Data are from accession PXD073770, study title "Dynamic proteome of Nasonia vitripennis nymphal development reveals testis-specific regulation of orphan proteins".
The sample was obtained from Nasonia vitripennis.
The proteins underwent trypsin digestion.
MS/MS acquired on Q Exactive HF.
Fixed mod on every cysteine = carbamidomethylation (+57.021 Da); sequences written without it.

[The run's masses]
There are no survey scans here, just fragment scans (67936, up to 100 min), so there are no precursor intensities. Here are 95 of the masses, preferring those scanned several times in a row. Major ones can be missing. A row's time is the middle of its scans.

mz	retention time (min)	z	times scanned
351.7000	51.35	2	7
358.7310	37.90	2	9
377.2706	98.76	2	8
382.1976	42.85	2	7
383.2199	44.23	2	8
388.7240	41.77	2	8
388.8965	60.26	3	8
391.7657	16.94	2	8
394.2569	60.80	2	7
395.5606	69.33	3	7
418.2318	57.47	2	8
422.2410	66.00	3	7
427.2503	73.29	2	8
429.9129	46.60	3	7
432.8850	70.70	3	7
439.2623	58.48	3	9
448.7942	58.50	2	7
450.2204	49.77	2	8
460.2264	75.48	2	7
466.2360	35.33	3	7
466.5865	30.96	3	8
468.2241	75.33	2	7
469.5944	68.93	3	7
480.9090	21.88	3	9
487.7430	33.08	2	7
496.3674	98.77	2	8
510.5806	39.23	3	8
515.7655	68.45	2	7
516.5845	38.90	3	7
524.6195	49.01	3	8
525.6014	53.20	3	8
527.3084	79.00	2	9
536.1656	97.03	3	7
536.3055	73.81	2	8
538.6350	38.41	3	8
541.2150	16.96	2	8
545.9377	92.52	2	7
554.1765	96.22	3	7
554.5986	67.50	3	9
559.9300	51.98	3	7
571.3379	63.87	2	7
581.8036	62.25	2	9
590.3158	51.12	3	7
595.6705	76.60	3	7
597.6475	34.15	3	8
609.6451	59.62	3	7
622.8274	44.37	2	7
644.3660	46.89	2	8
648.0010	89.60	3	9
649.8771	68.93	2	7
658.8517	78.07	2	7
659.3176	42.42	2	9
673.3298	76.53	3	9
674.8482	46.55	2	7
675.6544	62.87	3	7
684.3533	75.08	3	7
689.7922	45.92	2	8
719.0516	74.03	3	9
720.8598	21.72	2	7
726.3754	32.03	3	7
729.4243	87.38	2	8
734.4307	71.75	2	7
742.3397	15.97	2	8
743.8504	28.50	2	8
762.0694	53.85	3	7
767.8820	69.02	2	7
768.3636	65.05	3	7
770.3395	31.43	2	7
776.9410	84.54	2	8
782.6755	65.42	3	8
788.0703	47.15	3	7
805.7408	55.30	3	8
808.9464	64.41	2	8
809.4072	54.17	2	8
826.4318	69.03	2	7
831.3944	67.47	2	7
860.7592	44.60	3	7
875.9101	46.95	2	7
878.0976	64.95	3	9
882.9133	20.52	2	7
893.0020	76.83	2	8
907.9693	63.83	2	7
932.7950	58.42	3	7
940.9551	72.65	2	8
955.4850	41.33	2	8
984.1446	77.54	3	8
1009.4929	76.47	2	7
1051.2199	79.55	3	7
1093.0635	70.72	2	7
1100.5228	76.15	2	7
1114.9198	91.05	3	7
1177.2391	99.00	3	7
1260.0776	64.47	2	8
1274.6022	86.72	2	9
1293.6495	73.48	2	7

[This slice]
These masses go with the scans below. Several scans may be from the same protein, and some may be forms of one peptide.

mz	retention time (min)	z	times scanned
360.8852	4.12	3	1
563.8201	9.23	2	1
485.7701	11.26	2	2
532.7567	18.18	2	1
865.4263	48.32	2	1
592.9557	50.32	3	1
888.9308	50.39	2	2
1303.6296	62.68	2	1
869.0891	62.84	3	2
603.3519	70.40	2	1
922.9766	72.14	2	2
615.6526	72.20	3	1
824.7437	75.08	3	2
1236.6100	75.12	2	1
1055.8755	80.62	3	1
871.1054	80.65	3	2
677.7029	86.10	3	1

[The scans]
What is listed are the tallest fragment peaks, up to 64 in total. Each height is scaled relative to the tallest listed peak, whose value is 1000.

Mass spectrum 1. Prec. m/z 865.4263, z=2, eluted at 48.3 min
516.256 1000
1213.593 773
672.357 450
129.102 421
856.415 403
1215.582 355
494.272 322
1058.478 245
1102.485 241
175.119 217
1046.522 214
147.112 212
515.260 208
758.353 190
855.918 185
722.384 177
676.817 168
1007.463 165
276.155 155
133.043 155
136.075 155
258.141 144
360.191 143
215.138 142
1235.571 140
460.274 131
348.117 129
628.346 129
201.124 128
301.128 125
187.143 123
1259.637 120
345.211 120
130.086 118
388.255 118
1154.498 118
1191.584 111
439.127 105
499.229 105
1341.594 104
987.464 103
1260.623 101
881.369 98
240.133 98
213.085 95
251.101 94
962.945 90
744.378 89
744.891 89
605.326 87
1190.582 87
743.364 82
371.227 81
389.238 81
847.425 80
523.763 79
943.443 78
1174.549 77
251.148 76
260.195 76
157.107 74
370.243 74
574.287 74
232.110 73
Peptide call: TIYHLDAEDPDAIEK [0.90]
Source protein: RNA helicase (100113886, A0A7M7H5A1)
Labelled peaks: y1-H2O = 129.102; y1-NH3 = 130.086; Imm-Y = 136.075; y1 = 147.112; a2 = 187.143; b2 = 215.138; y2-H2O = 258.141; y2 = 276.155; b3-H2O = 360.191; y3-H2O = 371.227; y3 = 389.238; y4 = 460.274; b4 = 515.260; b5 = 628.346; y6 = 672.357; y12²⁺ = 676.817; b6 = 743.364; y13²⁺ = 758.353; prec-H2O²⁺ = 856.415; b8 = 943.443; y9 = 987.464; b9 = 1058.478; y10 = 1102.485; y11 = 1215.582; b12 = 1341.594

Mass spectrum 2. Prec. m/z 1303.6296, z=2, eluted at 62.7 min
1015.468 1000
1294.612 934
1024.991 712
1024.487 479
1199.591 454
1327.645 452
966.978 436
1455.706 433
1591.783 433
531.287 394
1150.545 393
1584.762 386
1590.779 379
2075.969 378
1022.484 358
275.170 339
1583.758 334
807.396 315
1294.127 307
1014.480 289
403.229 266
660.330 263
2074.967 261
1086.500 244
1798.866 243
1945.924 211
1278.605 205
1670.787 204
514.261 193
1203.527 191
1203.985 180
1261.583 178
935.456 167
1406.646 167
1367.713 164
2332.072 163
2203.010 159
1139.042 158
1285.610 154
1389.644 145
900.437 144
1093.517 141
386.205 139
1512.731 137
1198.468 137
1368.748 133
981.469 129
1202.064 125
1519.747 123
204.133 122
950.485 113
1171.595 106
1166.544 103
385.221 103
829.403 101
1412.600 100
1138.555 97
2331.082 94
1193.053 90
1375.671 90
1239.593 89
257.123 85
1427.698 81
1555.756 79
Peptide call: LSELDDRADALQQGASQFEQQAGK isolated at M+1 [0.99]
Source protein: V-SNARE coiled-coil homology domain-containing protein (A0A7M7H836)
Labelled peaks: y2 = 204.133; internal QQ = 257.123; y3 = 275.170; y4-H2O = 385.221; y4-NH3 = 386.205; y4 = 403.229; y5-NH3 = 514.261; y5 = 531.287; y6 = 660.330; y7 = 807.396; b7 = 829.403; b8 = 900.437; y8 = 935.456; y18²⁺ = 966.978; b9 = 1015.468; y9 = 1022.484; y19²⁺ = 1024.487; y19²⁺ iso1 = 1024.991; b10 = 1086.500; y10 = 1093.517; y21²⁺ = 1138.555; y11 = 1150.545; a11 = 1171.595; b22-NH3²⁺ = 1193.053; b11 = 1199.591; y12-NH3 = 1261.583; y12 = 1278.605; prec-H2O²⁺ = 1294.127; prec-NH3²⁺ = 1294.612; b12 = 1327.645; y13-NH3 = 1389.644; y13 = 1406.646; b13 = 1455.706; b14 = 1512.731; y14 = 1519.747; b15 = 1583.758; b15 iso1 = 1584.762; y15 = 1590.779; y15 iso1 = 1591.783; b16 = 1670.787; b17 = 1798.866; b18 = 1945.924; b19 = 2074.967; b19 iso1 = 2075.969; b20 = 2203.010; b21 = 2331.082; b21 iso1 = 2332.072

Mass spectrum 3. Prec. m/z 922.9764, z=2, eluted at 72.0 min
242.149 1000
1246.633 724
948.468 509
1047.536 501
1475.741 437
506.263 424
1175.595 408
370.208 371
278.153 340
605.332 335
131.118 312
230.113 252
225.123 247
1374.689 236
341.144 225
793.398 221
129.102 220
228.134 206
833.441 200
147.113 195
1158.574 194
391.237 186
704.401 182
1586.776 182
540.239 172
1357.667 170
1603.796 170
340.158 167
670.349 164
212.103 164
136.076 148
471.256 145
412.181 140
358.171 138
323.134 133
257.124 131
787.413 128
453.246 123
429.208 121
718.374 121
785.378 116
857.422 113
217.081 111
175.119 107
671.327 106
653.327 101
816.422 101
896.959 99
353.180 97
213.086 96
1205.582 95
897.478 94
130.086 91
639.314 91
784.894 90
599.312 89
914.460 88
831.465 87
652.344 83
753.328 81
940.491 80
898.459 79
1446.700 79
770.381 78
Peptide call: LQQTQAQVDEVVDIMK [0.99]
Source protein: V-SNARE coiled-coil homology domain-containing protein (A0A7M7H836)
Labelled peaks: y1-H2O = 129.102; y1-NH3 = 130.086; y1 = 147.113; internal QT-H2O = 212.103; b2-NH3 = 225.123; internal QV = 228.134; internal QT = 230.113; b2 = 242.149; internal QQ = 257.124; y2 = 278.153; internal QQT-H2O = 340.158; b3-NH3 = 353.180; internal QQT = 358.171; b3 = 370.208; y3 = 391.237; internal QTQA = 429.208; b4-H2O = 453.246; b4 = 471.256; y4 = 506.263; b5 = 599.312; y5 = 605.332; b6-H2O = 652.344; b6-NH3 = 653.327; b6 = 670.349; y6 = 704.401; y14-H2O²⁺ = 793.398; y7-NH3 = 816.422; y7 = 833.441; y15-H2O²⁺ = 857.422; b8 = 897.478; prec-NH3²⁺ = 914.460; y8 = 948.468; y9 = 1047.536; y10-NH3 = 1158.574; y10 = 1175.595; y11 = 1246.633; y12-NH3 = 1357.667; y12 = 1374.689; y13 = 1475.741; y14-NH3 = 1586.776; y14 = 1603.796

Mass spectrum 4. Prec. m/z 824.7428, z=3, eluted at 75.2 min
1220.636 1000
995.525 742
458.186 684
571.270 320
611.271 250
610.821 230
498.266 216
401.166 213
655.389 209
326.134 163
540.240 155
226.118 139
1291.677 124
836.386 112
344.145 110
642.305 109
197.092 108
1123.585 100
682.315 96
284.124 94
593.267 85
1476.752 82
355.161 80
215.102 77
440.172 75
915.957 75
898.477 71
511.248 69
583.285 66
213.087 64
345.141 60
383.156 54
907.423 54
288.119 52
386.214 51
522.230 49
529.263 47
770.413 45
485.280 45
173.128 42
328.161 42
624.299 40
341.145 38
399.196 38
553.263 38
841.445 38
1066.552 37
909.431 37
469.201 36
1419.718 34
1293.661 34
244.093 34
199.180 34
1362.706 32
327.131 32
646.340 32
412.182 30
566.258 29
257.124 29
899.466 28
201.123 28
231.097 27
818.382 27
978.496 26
Peptide call: (+42.01)-ATEGGLAPDAAGGAAPGAPGADGIVGGPR [0.99]
Source protein: V-SNARE coiled-coil homology domain-containing protein (A0A7M7H836)
Labelled peaks: b2-H2O = 197.092; internal PD = 213.087; b2 = 215.102; internal APG = 226.118; internal TE = 231.097; internal EGG = 244.093; internal AAGG = 257.124; internal APD = 284.124; internal TEG = 288.119; b3-H2O = 326.134; internal PGAD = 341.145; b3 = 344.145; internal TEGG = 345.141; internal APDA = 355.161; b4-H2O = 383.156; y4 = 386.214; b4 = 401.166; internal PDAAG = 412.182; b5-H2O = 440.172; b5 = 458.186; internal PDAAGG = 469.201; y5 = 485.280; y11²⁺ = 498.266; internal PGADGI = 511.248; b6-H2O = 553.263; b6 = 571.270; y14²⁺ = 610.821; b7-H2O = 624.299; b7 = 642.305; y15²⁺ = 646.340; y7 = 655.389; y8 = 770.413; y9 = 841.445; y10 = 898.477; y22²⁺ = 915.957; y11-NH3 = 978.496; y11 = 995.525; y12 = 1066.552; y13 = 1123.585; y14 = 1220.636; y15 = 1291.677; y16 = 1362.706; y17 = 1419.718; y18 = 1476.752

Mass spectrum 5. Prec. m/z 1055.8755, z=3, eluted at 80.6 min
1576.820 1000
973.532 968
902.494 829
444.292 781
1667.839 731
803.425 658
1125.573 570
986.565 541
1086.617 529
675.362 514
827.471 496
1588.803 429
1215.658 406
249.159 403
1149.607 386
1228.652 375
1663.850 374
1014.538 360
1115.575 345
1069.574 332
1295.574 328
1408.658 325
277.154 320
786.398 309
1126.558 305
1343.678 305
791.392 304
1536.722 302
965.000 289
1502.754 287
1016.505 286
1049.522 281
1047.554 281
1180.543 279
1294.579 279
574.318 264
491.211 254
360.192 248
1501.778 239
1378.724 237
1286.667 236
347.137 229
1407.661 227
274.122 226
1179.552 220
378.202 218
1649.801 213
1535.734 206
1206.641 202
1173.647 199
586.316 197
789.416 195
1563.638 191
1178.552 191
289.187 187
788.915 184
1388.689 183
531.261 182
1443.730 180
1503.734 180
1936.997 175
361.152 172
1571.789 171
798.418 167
Peptide call: VDTSKPYPQVLCLSPTYELAVQTGEVAAK isolated at M+1 [0.99]
Source protein: RNA helicase (100113886, A0A7M7H5A1)
Labelled peaks: internal LC = 274.122; y3 = 289.187; internal CLS = 361.152; internal PTYE = 491.211; y6 = 574.318; y7 = 675.362; y8-NH3 = 786.398; y15²⁺ = 788.915; y15²⁺ iso1 = 789.416; b7 = 791.392; y8 = 803.425; y9 = 902.494; y10 = 973.532; b9 = 1016.505; y11 = 1086.617; b10 = 1115.575; y12 = 1215.658; b11 = 1228.652; y13 = 1378.724; b12 = 1388.689; b13 = 1501.778; b14-NH3 = 1571.789; y15 = 1576.820; b14 = 1588.803; y16 = 1663.850; b15-H2O = 1667.839

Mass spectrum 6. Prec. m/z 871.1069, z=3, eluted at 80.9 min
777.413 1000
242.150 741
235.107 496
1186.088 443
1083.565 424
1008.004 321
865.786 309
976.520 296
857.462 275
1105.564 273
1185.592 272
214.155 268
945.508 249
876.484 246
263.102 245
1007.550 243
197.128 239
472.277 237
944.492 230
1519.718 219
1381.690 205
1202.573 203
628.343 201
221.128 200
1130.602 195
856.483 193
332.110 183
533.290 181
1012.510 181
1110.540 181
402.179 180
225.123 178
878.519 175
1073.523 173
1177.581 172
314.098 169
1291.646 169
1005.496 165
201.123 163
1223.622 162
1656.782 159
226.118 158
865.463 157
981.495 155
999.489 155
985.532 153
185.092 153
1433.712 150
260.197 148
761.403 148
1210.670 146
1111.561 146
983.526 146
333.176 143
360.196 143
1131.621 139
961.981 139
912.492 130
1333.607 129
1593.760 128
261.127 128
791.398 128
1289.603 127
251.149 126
Peptide call: IQCPVMILHAEDDNVVPFSLGEK [0.90]
Source protein: AB hydrolase-1 domain-containing protein (A0A7M7QP96)
Labelled peaks: a2 = 214.155; b2-NH3 = 225.123; b2 = 242.150; y3 = 333.176; b3 = 402.179; y5 = 533.290; y7 = 777.413; y8 = 876.484; y20²⁺ = 1105.564; y14 = 1519.718; y15 = 1656.782

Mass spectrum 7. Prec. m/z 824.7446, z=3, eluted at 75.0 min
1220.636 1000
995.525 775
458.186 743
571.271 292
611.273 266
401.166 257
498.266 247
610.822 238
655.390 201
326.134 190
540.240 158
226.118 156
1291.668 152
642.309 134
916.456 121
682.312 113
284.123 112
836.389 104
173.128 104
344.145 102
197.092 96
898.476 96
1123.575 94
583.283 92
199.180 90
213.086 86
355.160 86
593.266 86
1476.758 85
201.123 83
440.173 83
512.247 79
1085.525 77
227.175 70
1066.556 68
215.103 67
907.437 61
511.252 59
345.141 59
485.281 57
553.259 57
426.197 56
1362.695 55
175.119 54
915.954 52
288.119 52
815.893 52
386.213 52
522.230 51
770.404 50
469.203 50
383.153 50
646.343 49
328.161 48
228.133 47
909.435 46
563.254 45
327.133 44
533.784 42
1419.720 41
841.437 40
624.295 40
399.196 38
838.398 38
Same precursor as scan 4 and at about the same time. Shared peaks include that scan's y14, y14²⁺, y15, y15²⁺, y16, y17, y18 and y22²⁺.
Peptide call: (+42.01)-ATEGGLAPDAAGGAAPGAPGADGIVGGPR [0.99]
Source protein: V-SNARE coiled-coil homology domain-containing protein (A0A7M7H836)
Labelled peaks: y1 = 175.119; b2-H2O = 197.092; internal PD = 213.086; b2 = 215.103; internal APG = 226.118; internal GGL = 228.133; internal APD = 284.123; internal TEG = 288.119; b3-H2O = 326.134; b3 = 344.145; internal TEGG = 345.141; internal APDA = 355.160; b4-H2O = 383.153; y4 = 386.213; b4 = 401.166; b5-H2O = 440.173; b5 = 458.186; internal PDAAGG = 469.203; y5 = 485.281; y11²⁺ = 498.266; internal PGADGI = 511.252; y12²⁺ = 533.784; b6-H2O = 553.259; b6 = 571.271; y14²⁺ = 610.822; b7-H2O = 624.295; b7 = 642.309; y15²⁺ = 646.343; y7 = 655.390; y8 = 770.404; b9-H2O = 836.389; y9 = 841.437; y10 = 898.476; y22-NH3²⁺ = 907.437; y22²⁺ = 915.954; y11 = 995.525; y12 = 1066.556; y13 = 1123.575; y14 = 1220.636; y15 = 1291.668; y16 = 1362.695; y17 = 1419.720; y18 = 1476.758

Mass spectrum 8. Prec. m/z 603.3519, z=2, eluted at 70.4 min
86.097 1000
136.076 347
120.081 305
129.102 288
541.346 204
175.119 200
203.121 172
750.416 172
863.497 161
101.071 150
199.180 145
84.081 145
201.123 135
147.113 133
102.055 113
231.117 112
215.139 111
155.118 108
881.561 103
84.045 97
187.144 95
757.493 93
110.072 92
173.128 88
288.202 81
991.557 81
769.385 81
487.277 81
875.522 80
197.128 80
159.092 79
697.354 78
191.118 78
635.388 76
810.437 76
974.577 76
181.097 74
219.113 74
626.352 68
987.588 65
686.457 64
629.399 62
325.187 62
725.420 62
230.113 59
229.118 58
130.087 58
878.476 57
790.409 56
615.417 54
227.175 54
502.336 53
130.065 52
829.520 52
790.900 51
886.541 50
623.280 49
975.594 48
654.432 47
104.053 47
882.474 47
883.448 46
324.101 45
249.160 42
Peptide call: LTQIDTFVLR [0.85]
Source protein: Chromodomain-helicase-DNA-binding protein 7 (A0A7M7LTP9)
Labelled peaks: Imm-Q-NH3 = 84.045; Imm-L/I = 86.097; Imm-Q = 101.071; Imm-F = 120.081; y1 = 175.119; a2 = 187.144; b2-H2O = 197.128; b2 = 215.139; y2 = 288.202; b3-H2O = 325.187; y8-H2O²⁺ = 487.277; y5 = 635.388; y6 = 750.416; y7 = 863.497; y8 = 991.557

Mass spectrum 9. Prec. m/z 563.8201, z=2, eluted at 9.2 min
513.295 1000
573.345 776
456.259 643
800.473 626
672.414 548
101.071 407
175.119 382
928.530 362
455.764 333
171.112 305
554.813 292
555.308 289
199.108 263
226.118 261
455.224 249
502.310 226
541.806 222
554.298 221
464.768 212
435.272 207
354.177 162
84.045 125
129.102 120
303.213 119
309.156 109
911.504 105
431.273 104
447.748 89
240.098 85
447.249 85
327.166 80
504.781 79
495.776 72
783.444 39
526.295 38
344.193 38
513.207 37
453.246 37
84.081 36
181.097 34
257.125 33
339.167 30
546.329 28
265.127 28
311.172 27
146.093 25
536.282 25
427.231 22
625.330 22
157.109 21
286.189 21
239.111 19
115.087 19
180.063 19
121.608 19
Peptide call: TPQQVAAQKR [0.99]
Source protein: V-SNARE coiled-coil homology domain-containing protein (A0A7M7H836)
Labelled peaks: Imm-Q-NH3 = 84.045; Imm-K-NH3 = 84.081; Imm-Q = 101.071; y1-H2O = 157.109; a2 = 171.112; y1 = 175.119; b2-H2O = 181.097; b2 = 199.108; internal PQ = 226.118; internal QQ = 257.125; y2-NH3 = 286.189; y2 = 303.213; b3-H2O = 309.156; b3 = 327.166; internal PQQ = 354.177; a4 = 427.231; y3 = 431.273; internal PQQV = 453.246; b4 = 455.224; y8-NH3²⁺ = 456.259; y8²⁺ = 464.768; y4 = 502.310; y9-NH3²⁺ = 504.781; y9²⁺ = 513.295; a5 = 526.295; b5-H2O = 536.282; b5 = 554.298; prec-H2O²⁺ = 554.813; prec-NH3²⁺ = 555.308; y5 = 573.345; b6 = 625.330; y6 = 672.414; y7-NH3 = 783.444; y7 = 800.473; y8-NH3 = 911.504; y8 = 928.530

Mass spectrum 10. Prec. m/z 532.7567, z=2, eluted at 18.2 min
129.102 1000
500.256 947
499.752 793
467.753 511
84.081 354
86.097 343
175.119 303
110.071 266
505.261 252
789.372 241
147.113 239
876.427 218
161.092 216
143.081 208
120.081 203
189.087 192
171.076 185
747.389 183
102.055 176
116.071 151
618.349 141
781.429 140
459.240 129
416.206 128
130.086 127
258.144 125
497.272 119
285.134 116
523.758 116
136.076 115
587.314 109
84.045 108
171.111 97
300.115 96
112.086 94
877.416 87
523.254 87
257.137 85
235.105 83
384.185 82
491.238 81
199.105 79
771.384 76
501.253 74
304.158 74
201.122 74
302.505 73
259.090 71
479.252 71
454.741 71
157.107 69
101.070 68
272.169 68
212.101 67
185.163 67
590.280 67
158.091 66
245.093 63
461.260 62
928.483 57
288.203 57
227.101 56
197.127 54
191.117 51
Peptide call: STEEISAAEK [0.99]
Source protein: RNA helicase (100113886, A0A7M7H5A1)
Labelled peaks: Imm-E-H2O = 84.045; Imm-K-NH3 = 84.081; Imm-L/I = 86.097; Imm-E = 102.055; y1-H2O = 129.102; y1-NH3 = 130.086; y1 = 147.113; a2 = 161.092; b2-H2O = 171.076; b2 = 189.087; y2-H2O = 258.144; b3-H2O = 300.115; y5 = 505.261; prec-H2O²⁺ = 523.758; y6 = 618.349; y7 = 747.389; y8 = 876.427

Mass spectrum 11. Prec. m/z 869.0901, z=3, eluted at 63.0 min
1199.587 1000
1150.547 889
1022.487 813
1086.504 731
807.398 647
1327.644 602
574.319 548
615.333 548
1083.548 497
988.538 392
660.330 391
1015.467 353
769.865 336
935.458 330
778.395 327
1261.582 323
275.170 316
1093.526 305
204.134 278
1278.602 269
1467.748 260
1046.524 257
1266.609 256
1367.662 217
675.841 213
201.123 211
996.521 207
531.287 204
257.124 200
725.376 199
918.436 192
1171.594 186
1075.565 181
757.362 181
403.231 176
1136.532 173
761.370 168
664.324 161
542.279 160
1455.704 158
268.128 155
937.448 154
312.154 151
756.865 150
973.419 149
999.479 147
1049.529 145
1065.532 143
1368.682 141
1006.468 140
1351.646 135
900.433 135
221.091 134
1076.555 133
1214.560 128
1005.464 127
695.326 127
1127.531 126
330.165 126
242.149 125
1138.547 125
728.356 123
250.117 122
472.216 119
Peptide call: LSELDDRADALQQGASQFEQQAGK [0.99]
Source protein: V-SNARE coiled-coil homology domain-containing protein (A0A7M7H836)
Labelled peaks: b2 = 201.123; y2 = 204.134; internal LQ = 242.149; internal QQ = 257.124; y3 = 275.170; b3-H2O = 312.154; b3 = 330.165; y4 = 403.231; y5 = 531.287; y6 = 660.330; b12²⁺ = 664.324; y13-NH3²⁺ = 695.326; b13²⁺ = 728.356; b14²⁺ = 756.865; b14²⁺ iso1 = 757.362; y7 = 807.398; b8 = 900.433; y8-NH3 = 918.436; y8 = 935.458; y9-NH3 = 1005.464; y9-NH3 iso1 = 1006.468; b9 = 1015.467; y9 = 1022.487; b10 = 1086.504; y10 = 1093.526; y21²⁺ = 1138.547; y11 = 1150.547; a11 = 1171.594; b11 = 1199.587; y12-NH3 = 1261.582; y12 = 1278.602; b12 = 1327.644; b13 = 1455.704

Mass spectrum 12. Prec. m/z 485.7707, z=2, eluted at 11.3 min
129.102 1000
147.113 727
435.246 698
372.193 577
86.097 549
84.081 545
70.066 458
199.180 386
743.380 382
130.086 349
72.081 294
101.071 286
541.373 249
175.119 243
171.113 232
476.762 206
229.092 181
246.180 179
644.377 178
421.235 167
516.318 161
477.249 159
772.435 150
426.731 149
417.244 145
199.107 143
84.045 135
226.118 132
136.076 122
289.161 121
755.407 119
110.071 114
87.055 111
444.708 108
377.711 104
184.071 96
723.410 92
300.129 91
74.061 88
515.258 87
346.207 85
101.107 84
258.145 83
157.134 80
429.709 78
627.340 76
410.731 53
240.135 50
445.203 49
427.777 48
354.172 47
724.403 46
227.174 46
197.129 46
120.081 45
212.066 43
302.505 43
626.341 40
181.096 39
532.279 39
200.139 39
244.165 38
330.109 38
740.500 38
Compared with scan 9, this peptide measures about 156.10 Da lighter. Shared peaks include scan 9's b2. Shifted by that mass: scan 9's y2 to 147.113 (y1 here), y4 to 346.207 (y3 here), y5 to 417.244 (y4 here), y6 to 516.318 (y5 here), y7 to 644.377 (y6 here).
Peptide call: TPQQVAAQK [0.99]
Source protein: V-SNARE coiled-coil homology domain-containing protein (A0A7M7H836)
Labelled peaks: Imm-P = 70.066; Imm-V = 72.081; a1 = 74.061; Imm-Q-NH3 = 84.045; Imm-K-NH3 = 84.081; Imm-Q = 101.071; Imm-K = 101.107; y1-H2O = 129.102; y1-NH3 = 130.086; y1 = 147.113; a2 = 171.113; b2-H2O = 181.096; b2 = 199.107; y2-NH3 = 258.145; y3 = 346.207; y4 = 417.244; y8-NH3²⁺ = 426.731; y8²⁺ = 435.246; prec-H2O²⁺ = 476.762; prec-NH3²⁺ = 477.249; y5 = 516.318; y6-NH3 = 627.340; y6 = 644.377; y7-NH3 = 755.407; y7 = 772.435
Likely also present: NNAKPVVVK, charge 2, m/z 484.80; its peaks: b2 = 229.092; y2 = 246.180; b3 = 300.129; y5 = 541.373; b7 = 723.410; y7 = 740.500

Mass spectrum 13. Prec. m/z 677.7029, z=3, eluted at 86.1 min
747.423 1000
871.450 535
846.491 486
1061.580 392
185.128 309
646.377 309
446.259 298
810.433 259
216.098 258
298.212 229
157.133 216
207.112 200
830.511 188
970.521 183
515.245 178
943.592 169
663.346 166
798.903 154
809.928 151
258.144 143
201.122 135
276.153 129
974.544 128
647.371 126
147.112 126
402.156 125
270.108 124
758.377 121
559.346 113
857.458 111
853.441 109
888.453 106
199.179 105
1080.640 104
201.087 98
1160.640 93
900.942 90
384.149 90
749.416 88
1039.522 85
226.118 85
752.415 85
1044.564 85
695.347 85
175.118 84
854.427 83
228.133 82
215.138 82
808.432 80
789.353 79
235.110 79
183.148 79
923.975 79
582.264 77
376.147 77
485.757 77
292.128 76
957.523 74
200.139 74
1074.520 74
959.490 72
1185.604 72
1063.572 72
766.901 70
Peptide call: (+42.01)-ASSNLDKLVSQVTSLGIEK [0.99]
Source protein: RNA helicase (100113886, A0A7M7H5A1)
Labelled peaks: y1 = 147.112; internal NL-CO = 200.139; b2 = 201.087; internal VT = 201.122; internal SQ = 216.098; internal NL = 228.133; y2-H2O = 258.144; b3-H2O = 270.108; y2 = 276.153; b4-H2O = 384.149; b4 = 402.156; y4 = 446.259; b9²⁺ = 485.757; b5 = 515.245; y5 = 559.346; y6 = 646.377; y7 = 747.423; b7 = 758.377; y8 = 846.491; b8-H2O = 853.441; b8-NH3 = 854.427; b8 = 871.450; y9-NH3 = 957.523; b9 = 970.521; y9 = 974.544; b10-H2O = 1039.522; y10-NH3 = 1044.564; y10 = 1061.580; y11 = 1160.640; b11 = 1185.604

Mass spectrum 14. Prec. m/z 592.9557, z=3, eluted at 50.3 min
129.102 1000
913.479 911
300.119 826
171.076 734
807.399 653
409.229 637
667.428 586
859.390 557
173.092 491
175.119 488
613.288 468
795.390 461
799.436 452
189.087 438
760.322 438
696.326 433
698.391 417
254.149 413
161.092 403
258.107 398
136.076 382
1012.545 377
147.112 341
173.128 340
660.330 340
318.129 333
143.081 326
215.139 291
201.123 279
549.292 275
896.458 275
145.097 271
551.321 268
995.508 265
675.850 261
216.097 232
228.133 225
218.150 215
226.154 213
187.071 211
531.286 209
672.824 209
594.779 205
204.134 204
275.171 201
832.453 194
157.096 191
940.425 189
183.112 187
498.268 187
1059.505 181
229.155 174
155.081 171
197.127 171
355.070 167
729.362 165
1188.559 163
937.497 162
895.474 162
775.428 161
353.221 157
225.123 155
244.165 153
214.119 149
Relative to scan 11, this peptide measures about 828.40 Da lighter. Shared peaks include that scan's y2, y3, y5, y6 and y7. Shifted by that mass: that scan's b10 to 258.107 (b3 here).
Peptide call: ADALQQGASQFEQQAGK [0.90]
Source protein: V-SNARE coiled-coil homology domain-containing protein (A0A7M7H836)
Labelled peaks: y1-H2O = 129.102; y1 = 147.112; b2 = 187.071; y2 = 204.134; b3 = 258.107; y3 = 275.171; y5 = 531.286; y6 = 660.330; y7 = 807.399

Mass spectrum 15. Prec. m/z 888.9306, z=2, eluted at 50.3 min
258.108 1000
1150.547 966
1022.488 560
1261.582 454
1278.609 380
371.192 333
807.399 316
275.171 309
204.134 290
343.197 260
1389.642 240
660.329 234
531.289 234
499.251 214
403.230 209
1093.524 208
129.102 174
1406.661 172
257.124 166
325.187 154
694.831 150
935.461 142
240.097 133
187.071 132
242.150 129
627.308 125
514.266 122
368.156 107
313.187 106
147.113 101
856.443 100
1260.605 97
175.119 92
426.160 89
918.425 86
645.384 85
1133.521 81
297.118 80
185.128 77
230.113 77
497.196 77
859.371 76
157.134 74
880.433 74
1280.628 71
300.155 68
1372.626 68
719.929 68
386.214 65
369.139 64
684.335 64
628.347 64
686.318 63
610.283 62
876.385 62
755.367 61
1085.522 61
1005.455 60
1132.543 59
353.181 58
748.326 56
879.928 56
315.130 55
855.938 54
The same neutral mass as scan 14, at another charge and at about the same time. Recurring here: scan 14's b2, b3, y1, y2, y3, y5, y6 and y7.
Peptide call: ADALQQGASQFEQQAGK [0.99]
Source protein: V-SNARE coiled-coil homology domain-containing protein (A0A7M7H836)
Labelled peaks: y1-H2O = 129.102; y1 = 147.113; internal AL-CO = 157.134; internal AL = 185.128; b2 = 187.071; y2 = 204.134; a3 = 230.113; b3-H2O = 240.097; internal LQ = 242.150; internal QQ = 257.124; b3 = 258.108; y3 = 275.171; internal DAL = 300.155; internal ALQ = 313.187; a4 = 343.197; b4-H2O = 353.181; b4 = 371.192; y4 = 403.230; b5 = 499.251; y5-NH3 = 514.266; y5 = 531.289; b6-NH3 = 610.283; b6 = 627.308; y6 = 660.329; b7 = 684.335; y13-H2O²⁺ = 694.831; b8 = 755.367; y7 = 807.399; prec-H2O²⁺ = 879.928; prec-H2O²⁺ iso1 = 880.433; y8-NH3 = 918.425; y8 = 935.461; y9-NH3 = 1005.455; y9 = 1022.488; y10 = 1093.524; y11-H2O = 1132.543; y11-NH3 = 1133.521; y11 = 1150.547; y12-H2O = 1260.605; y12-NH3 = 1261.582; y12 = 1278.609; y13-NH3 = 1389.642; y13 = 1406.661

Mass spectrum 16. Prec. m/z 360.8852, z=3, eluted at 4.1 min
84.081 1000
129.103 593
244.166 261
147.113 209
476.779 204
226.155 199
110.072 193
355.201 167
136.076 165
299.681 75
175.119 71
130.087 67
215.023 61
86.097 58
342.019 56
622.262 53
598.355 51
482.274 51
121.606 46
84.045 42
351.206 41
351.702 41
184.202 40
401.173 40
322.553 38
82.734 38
Peptide call: KPKEPKEPK [0.99]
Source protein: Chromodomain-helicase-DNA-binding protein 7 (A0A7M7LTP9)
Labelled peaks: Imm-E-H2O = 84.045; Imm-K-NH3 = 84.081; y1-H2O = 129.103; y1-NH3 = 130.087; y1 = 147.113; b2 = 226.155; y2 = 244.166; y5²⁺ = 299.681; y3-H2O = 355.201; y8²⁺ = 476.779; y5 = 598.355

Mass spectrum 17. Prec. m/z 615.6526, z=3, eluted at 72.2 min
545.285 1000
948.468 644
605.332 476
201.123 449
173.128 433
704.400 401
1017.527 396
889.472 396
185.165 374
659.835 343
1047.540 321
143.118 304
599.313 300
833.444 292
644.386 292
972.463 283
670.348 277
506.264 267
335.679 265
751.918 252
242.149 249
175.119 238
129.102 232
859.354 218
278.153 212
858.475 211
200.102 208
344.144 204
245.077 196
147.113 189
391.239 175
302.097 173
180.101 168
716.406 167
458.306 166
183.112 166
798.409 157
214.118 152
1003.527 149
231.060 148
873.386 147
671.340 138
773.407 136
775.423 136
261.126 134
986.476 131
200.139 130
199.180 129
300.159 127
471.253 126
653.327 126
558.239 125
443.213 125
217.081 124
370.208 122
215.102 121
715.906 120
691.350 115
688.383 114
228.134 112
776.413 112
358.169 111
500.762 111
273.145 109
The same neutral mass as scan 3, at another charge and at about the same time. Shared peaks include that scan's y2, y3, y4, y5, y6, y7, y8 and y9.
Peptide call: LQQTQAQVDEVVDIMK [0.99]
Source protein: V-SNARE coiled-coil homology domain-containing protein (A0A7M7H836)
Labelled peaks: y1-H2O = 129.102; y1 = 147.113; b2 = 242.149; y2-NH3 = 261.126; y2 = 278.153; internal VDE = 344.144; internal QQT = 358.169; b3 = 370.208; y3 = 391.239; internal VDEV = 443.213; b4 = 471.253; y4 = 506.264; b5 = 599.313; y5 = 605.332; b6-NH3 = 653.327; b6 = 670.348; y6 = 704.400; b7 = 798.409; y7 = 833.444; y8 = 948.468; y9 = 1047.540

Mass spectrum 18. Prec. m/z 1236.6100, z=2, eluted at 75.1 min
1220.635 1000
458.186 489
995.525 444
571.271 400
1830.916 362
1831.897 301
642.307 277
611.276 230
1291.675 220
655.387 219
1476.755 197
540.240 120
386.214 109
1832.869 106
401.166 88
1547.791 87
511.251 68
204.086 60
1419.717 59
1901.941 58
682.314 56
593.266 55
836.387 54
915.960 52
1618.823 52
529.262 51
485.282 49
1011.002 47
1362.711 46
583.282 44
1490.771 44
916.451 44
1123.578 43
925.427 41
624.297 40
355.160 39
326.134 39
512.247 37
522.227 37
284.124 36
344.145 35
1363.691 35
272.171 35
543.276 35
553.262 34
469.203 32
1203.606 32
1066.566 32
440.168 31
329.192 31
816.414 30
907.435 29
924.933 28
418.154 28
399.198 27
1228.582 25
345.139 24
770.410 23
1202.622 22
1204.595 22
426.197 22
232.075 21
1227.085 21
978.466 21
Same neutral mass as scan 4, at another charge and at about the same time. Shared peaks include scan 4's y12, y13, y14, y15, y16, y17, y18 and y22²⁺.
Peptide call: (+42.01)-ATEGGLAPDAAGGAAPGAPGADGIVGGPR [0.99]
Source protein: V-SNARE coiled-coil homology domain-containing protein (A0A7M7H836)
Labelled peaks: y2 = 272.171; internal APD = 284.124; b3-H2O = 326.134; y3 = 329.192; b3 = 344.145; internal TEGG = 345.139; internal APDA = 355.160; y4 = 386.214; b4 = 401.166; b5 = 458.186; internal PDAAGG = 469.203; y5 = 485.282; internal PGADGI = 511.251; a6 = 543.276; b6-H2O = 553.262; b6 = 571.271; b7-H2O = 624.297; b7 = 642.307; y7 = 655.387; y8 = 770.410; b9-H2O = 836.387; y22-NH3²⁺ = 907.435; y22²⁺ = 915.960; b10 = 925.427; y11 = 995.525; y12 = 1066.566; y13 = 1123.578; y14-H2O = 1202.622; y14-NH3 = 1203.606; y14 = 1220.635; y15 = 1291.675; y16 = 1362.711; y17 = 1419.717; y18 = 1476.755; y19 = 1547.791; y20 = 1618.823; y22 = 1830.916; y23 = 1901.941

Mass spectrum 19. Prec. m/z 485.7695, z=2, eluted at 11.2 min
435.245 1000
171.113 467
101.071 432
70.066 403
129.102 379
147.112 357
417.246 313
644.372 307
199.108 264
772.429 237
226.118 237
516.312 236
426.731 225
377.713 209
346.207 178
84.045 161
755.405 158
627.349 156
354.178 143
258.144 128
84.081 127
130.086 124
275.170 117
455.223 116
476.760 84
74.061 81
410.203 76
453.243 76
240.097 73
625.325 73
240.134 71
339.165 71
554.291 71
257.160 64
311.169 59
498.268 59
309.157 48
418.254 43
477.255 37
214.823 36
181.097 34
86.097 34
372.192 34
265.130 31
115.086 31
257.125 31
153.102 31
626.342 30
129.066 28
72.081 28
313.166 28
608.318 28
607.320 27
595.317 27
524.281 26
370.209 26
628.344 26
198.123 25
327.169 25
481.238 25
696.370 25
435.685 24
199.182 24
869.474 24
The same precursor as scan 12 and at about the same time. Recurring here: scan 12's b2, y1, y3, y4, y5, y6, y7 and y8²⁺.
Peptide call: TPQQVAAQK [0.99]
Source protein: V-SNARE coiled-coil homology domain-containing protein (A0A7M7H836)
Labelled peaks: Imm-P = 70.066; Imm-V = 72.081; a1 = 74.061; Imm-Q-NH3 = 84.045; Imm-K-NH3 = 84.081; Imm-Q = 101.071; y1-H2O = 129.102; y1-NH3 = 130.086; y1 = 147.112; a2 = 171.113; b2-H2O = 181.097; internal PQ-CO = 198.123; b2 = 199.108; internal PQ = 226.118; internal QQ = 257.125; y2-H2O = 257.160; y2-NH3 = 258.144; y2 = 275.170; b3-H2O = 309.157; b3 = 327.169; y3 = 346.207; internal PQQ = 354.178; internal QVAA = 370.209; y4 = 417.246; y8-NH3²⁺ = 426.731; y8²⁺ = 435.245; internal PQQV = 453.243; b4 = 455.223; prec-H2O²⁺ = 476.760; prec-NH3²⁺ = 477.255; y5 = 516.312; internal PQQVA = 524.281; b5 = 554.291; internal PQQVAA = 595.317; b6-H2O = 607.320; b6 = 625.325; y6-NH3 = 627.349; y6 = 644.372; b7 = 696.370; y7-NH3 = 755.405; y7 = 772.429; y8 = 869.474

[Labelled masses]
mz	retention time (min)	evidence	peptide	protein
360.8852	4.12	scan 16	KPKEPKEPK	Chromodomain-helicase-DNA-binding protein 7 (A0A7M7LTP9)
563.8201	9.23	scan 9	TPQQVAAQKR	V-SNARE coiled-coil homology domain-containing protein (A0A7M7H836)
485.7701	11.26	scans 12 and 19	TPQQVAAQK	V-SNARE coiled-coil homology domain-containing protein (A0A7M7H836)
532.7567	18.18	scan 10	STEEISAAEK	RNA helicase (A0A7M7H5A1)
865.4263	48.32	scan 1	TIYHLDAEDPDAIEK	RNA helicase (A0A7M7H5A1)
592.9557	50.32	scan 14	ADALQQGASQFEQQAGK	V-SNARE coiled-coil homology domain-containing protein (A0A7M7H836)
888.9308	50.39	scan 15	ADALQQGASQFEQQAGK	V-SNARE coiled-coil homology domain-containing protein (A0A7M7H836)
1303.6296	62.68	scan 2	LSELDDRADALQQGASQFEQQAGK isolated at M+1	V-SNARE coiled-coil homology domain-containing protein (A0A7M7H836)
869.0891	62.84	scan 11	LSELDDRADALQQGASQFEQQAGK	V-SNARE coiled-coil homology domain-containing protein (A0A7M7H836)
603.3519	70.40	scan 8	LTQIDTFVLR	Chromodomain-helicase-DNA-binding protein 7 (A0A7M7LTP9)
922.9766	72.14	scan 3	LQQTQAQVDEVVDIMK	V-SNARE coiled-coil homology domain-containing protein (A0A7M7H836)
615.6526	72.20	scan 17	LQQTQAQVDEVVDIMK	V-SNARE coiled-coil homology domain-containing protein (A0A7M7H836)
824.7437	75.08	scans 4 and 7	(+42.01)-ATEGGLAPDAAGGAAPGAPGADGIVGGPR	V-SNARE coiled-coil homology domain-containing protein (A0A7M7H836)
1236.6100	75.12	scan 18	(+42.01)-ATEGGLAPDAAGGAAPGAPGADGIVGGPR	V-SNARE coiled-coil homology domain-containing protein (A0A7M7H836)
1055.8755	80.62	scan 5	VDTSKPYPQVLCLSPTYELAVQTGEVAAK isolated at M+1	RNA helicase (A0A7M7H5A1)
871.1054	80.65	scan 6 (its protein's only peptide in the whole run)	IQCPVMILHAEDDNVVPFSLGEK	AB hydrolase-1 domain-containing protein (A0A7M7QP96) (rests on one peptide)
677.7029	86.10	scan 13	(+42.01)-ASSNLDKLVSQVTSLGIEK	RNA helicase (A0A7M7H5A1)

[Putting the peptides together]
- Scans 1, 5, 10 and 13: 4 peptides of RNA helicase (100113886, A0A7M7H5A1). These scans cover residues 2-20, 59-68, 165-193 and 471-485 of its 488 residues.
- Scans 2, 3, 4, 7, 9, 11, 12, 14, 15, 17, 18 and 19: 6 peptides of V-SNARE coiled-coil homology domain-containing protein (A0A7M7H836). These scans cover residues 2-56 and 69-92 of its 172 residues.
- Scans 8 and 16: 2 peptides of Chromodomain-helicase-DNA-binding protein 7 (A0A7M7LTP9). These scans cover residues 1390-1398 and 3609-3618 of its 4857 residues.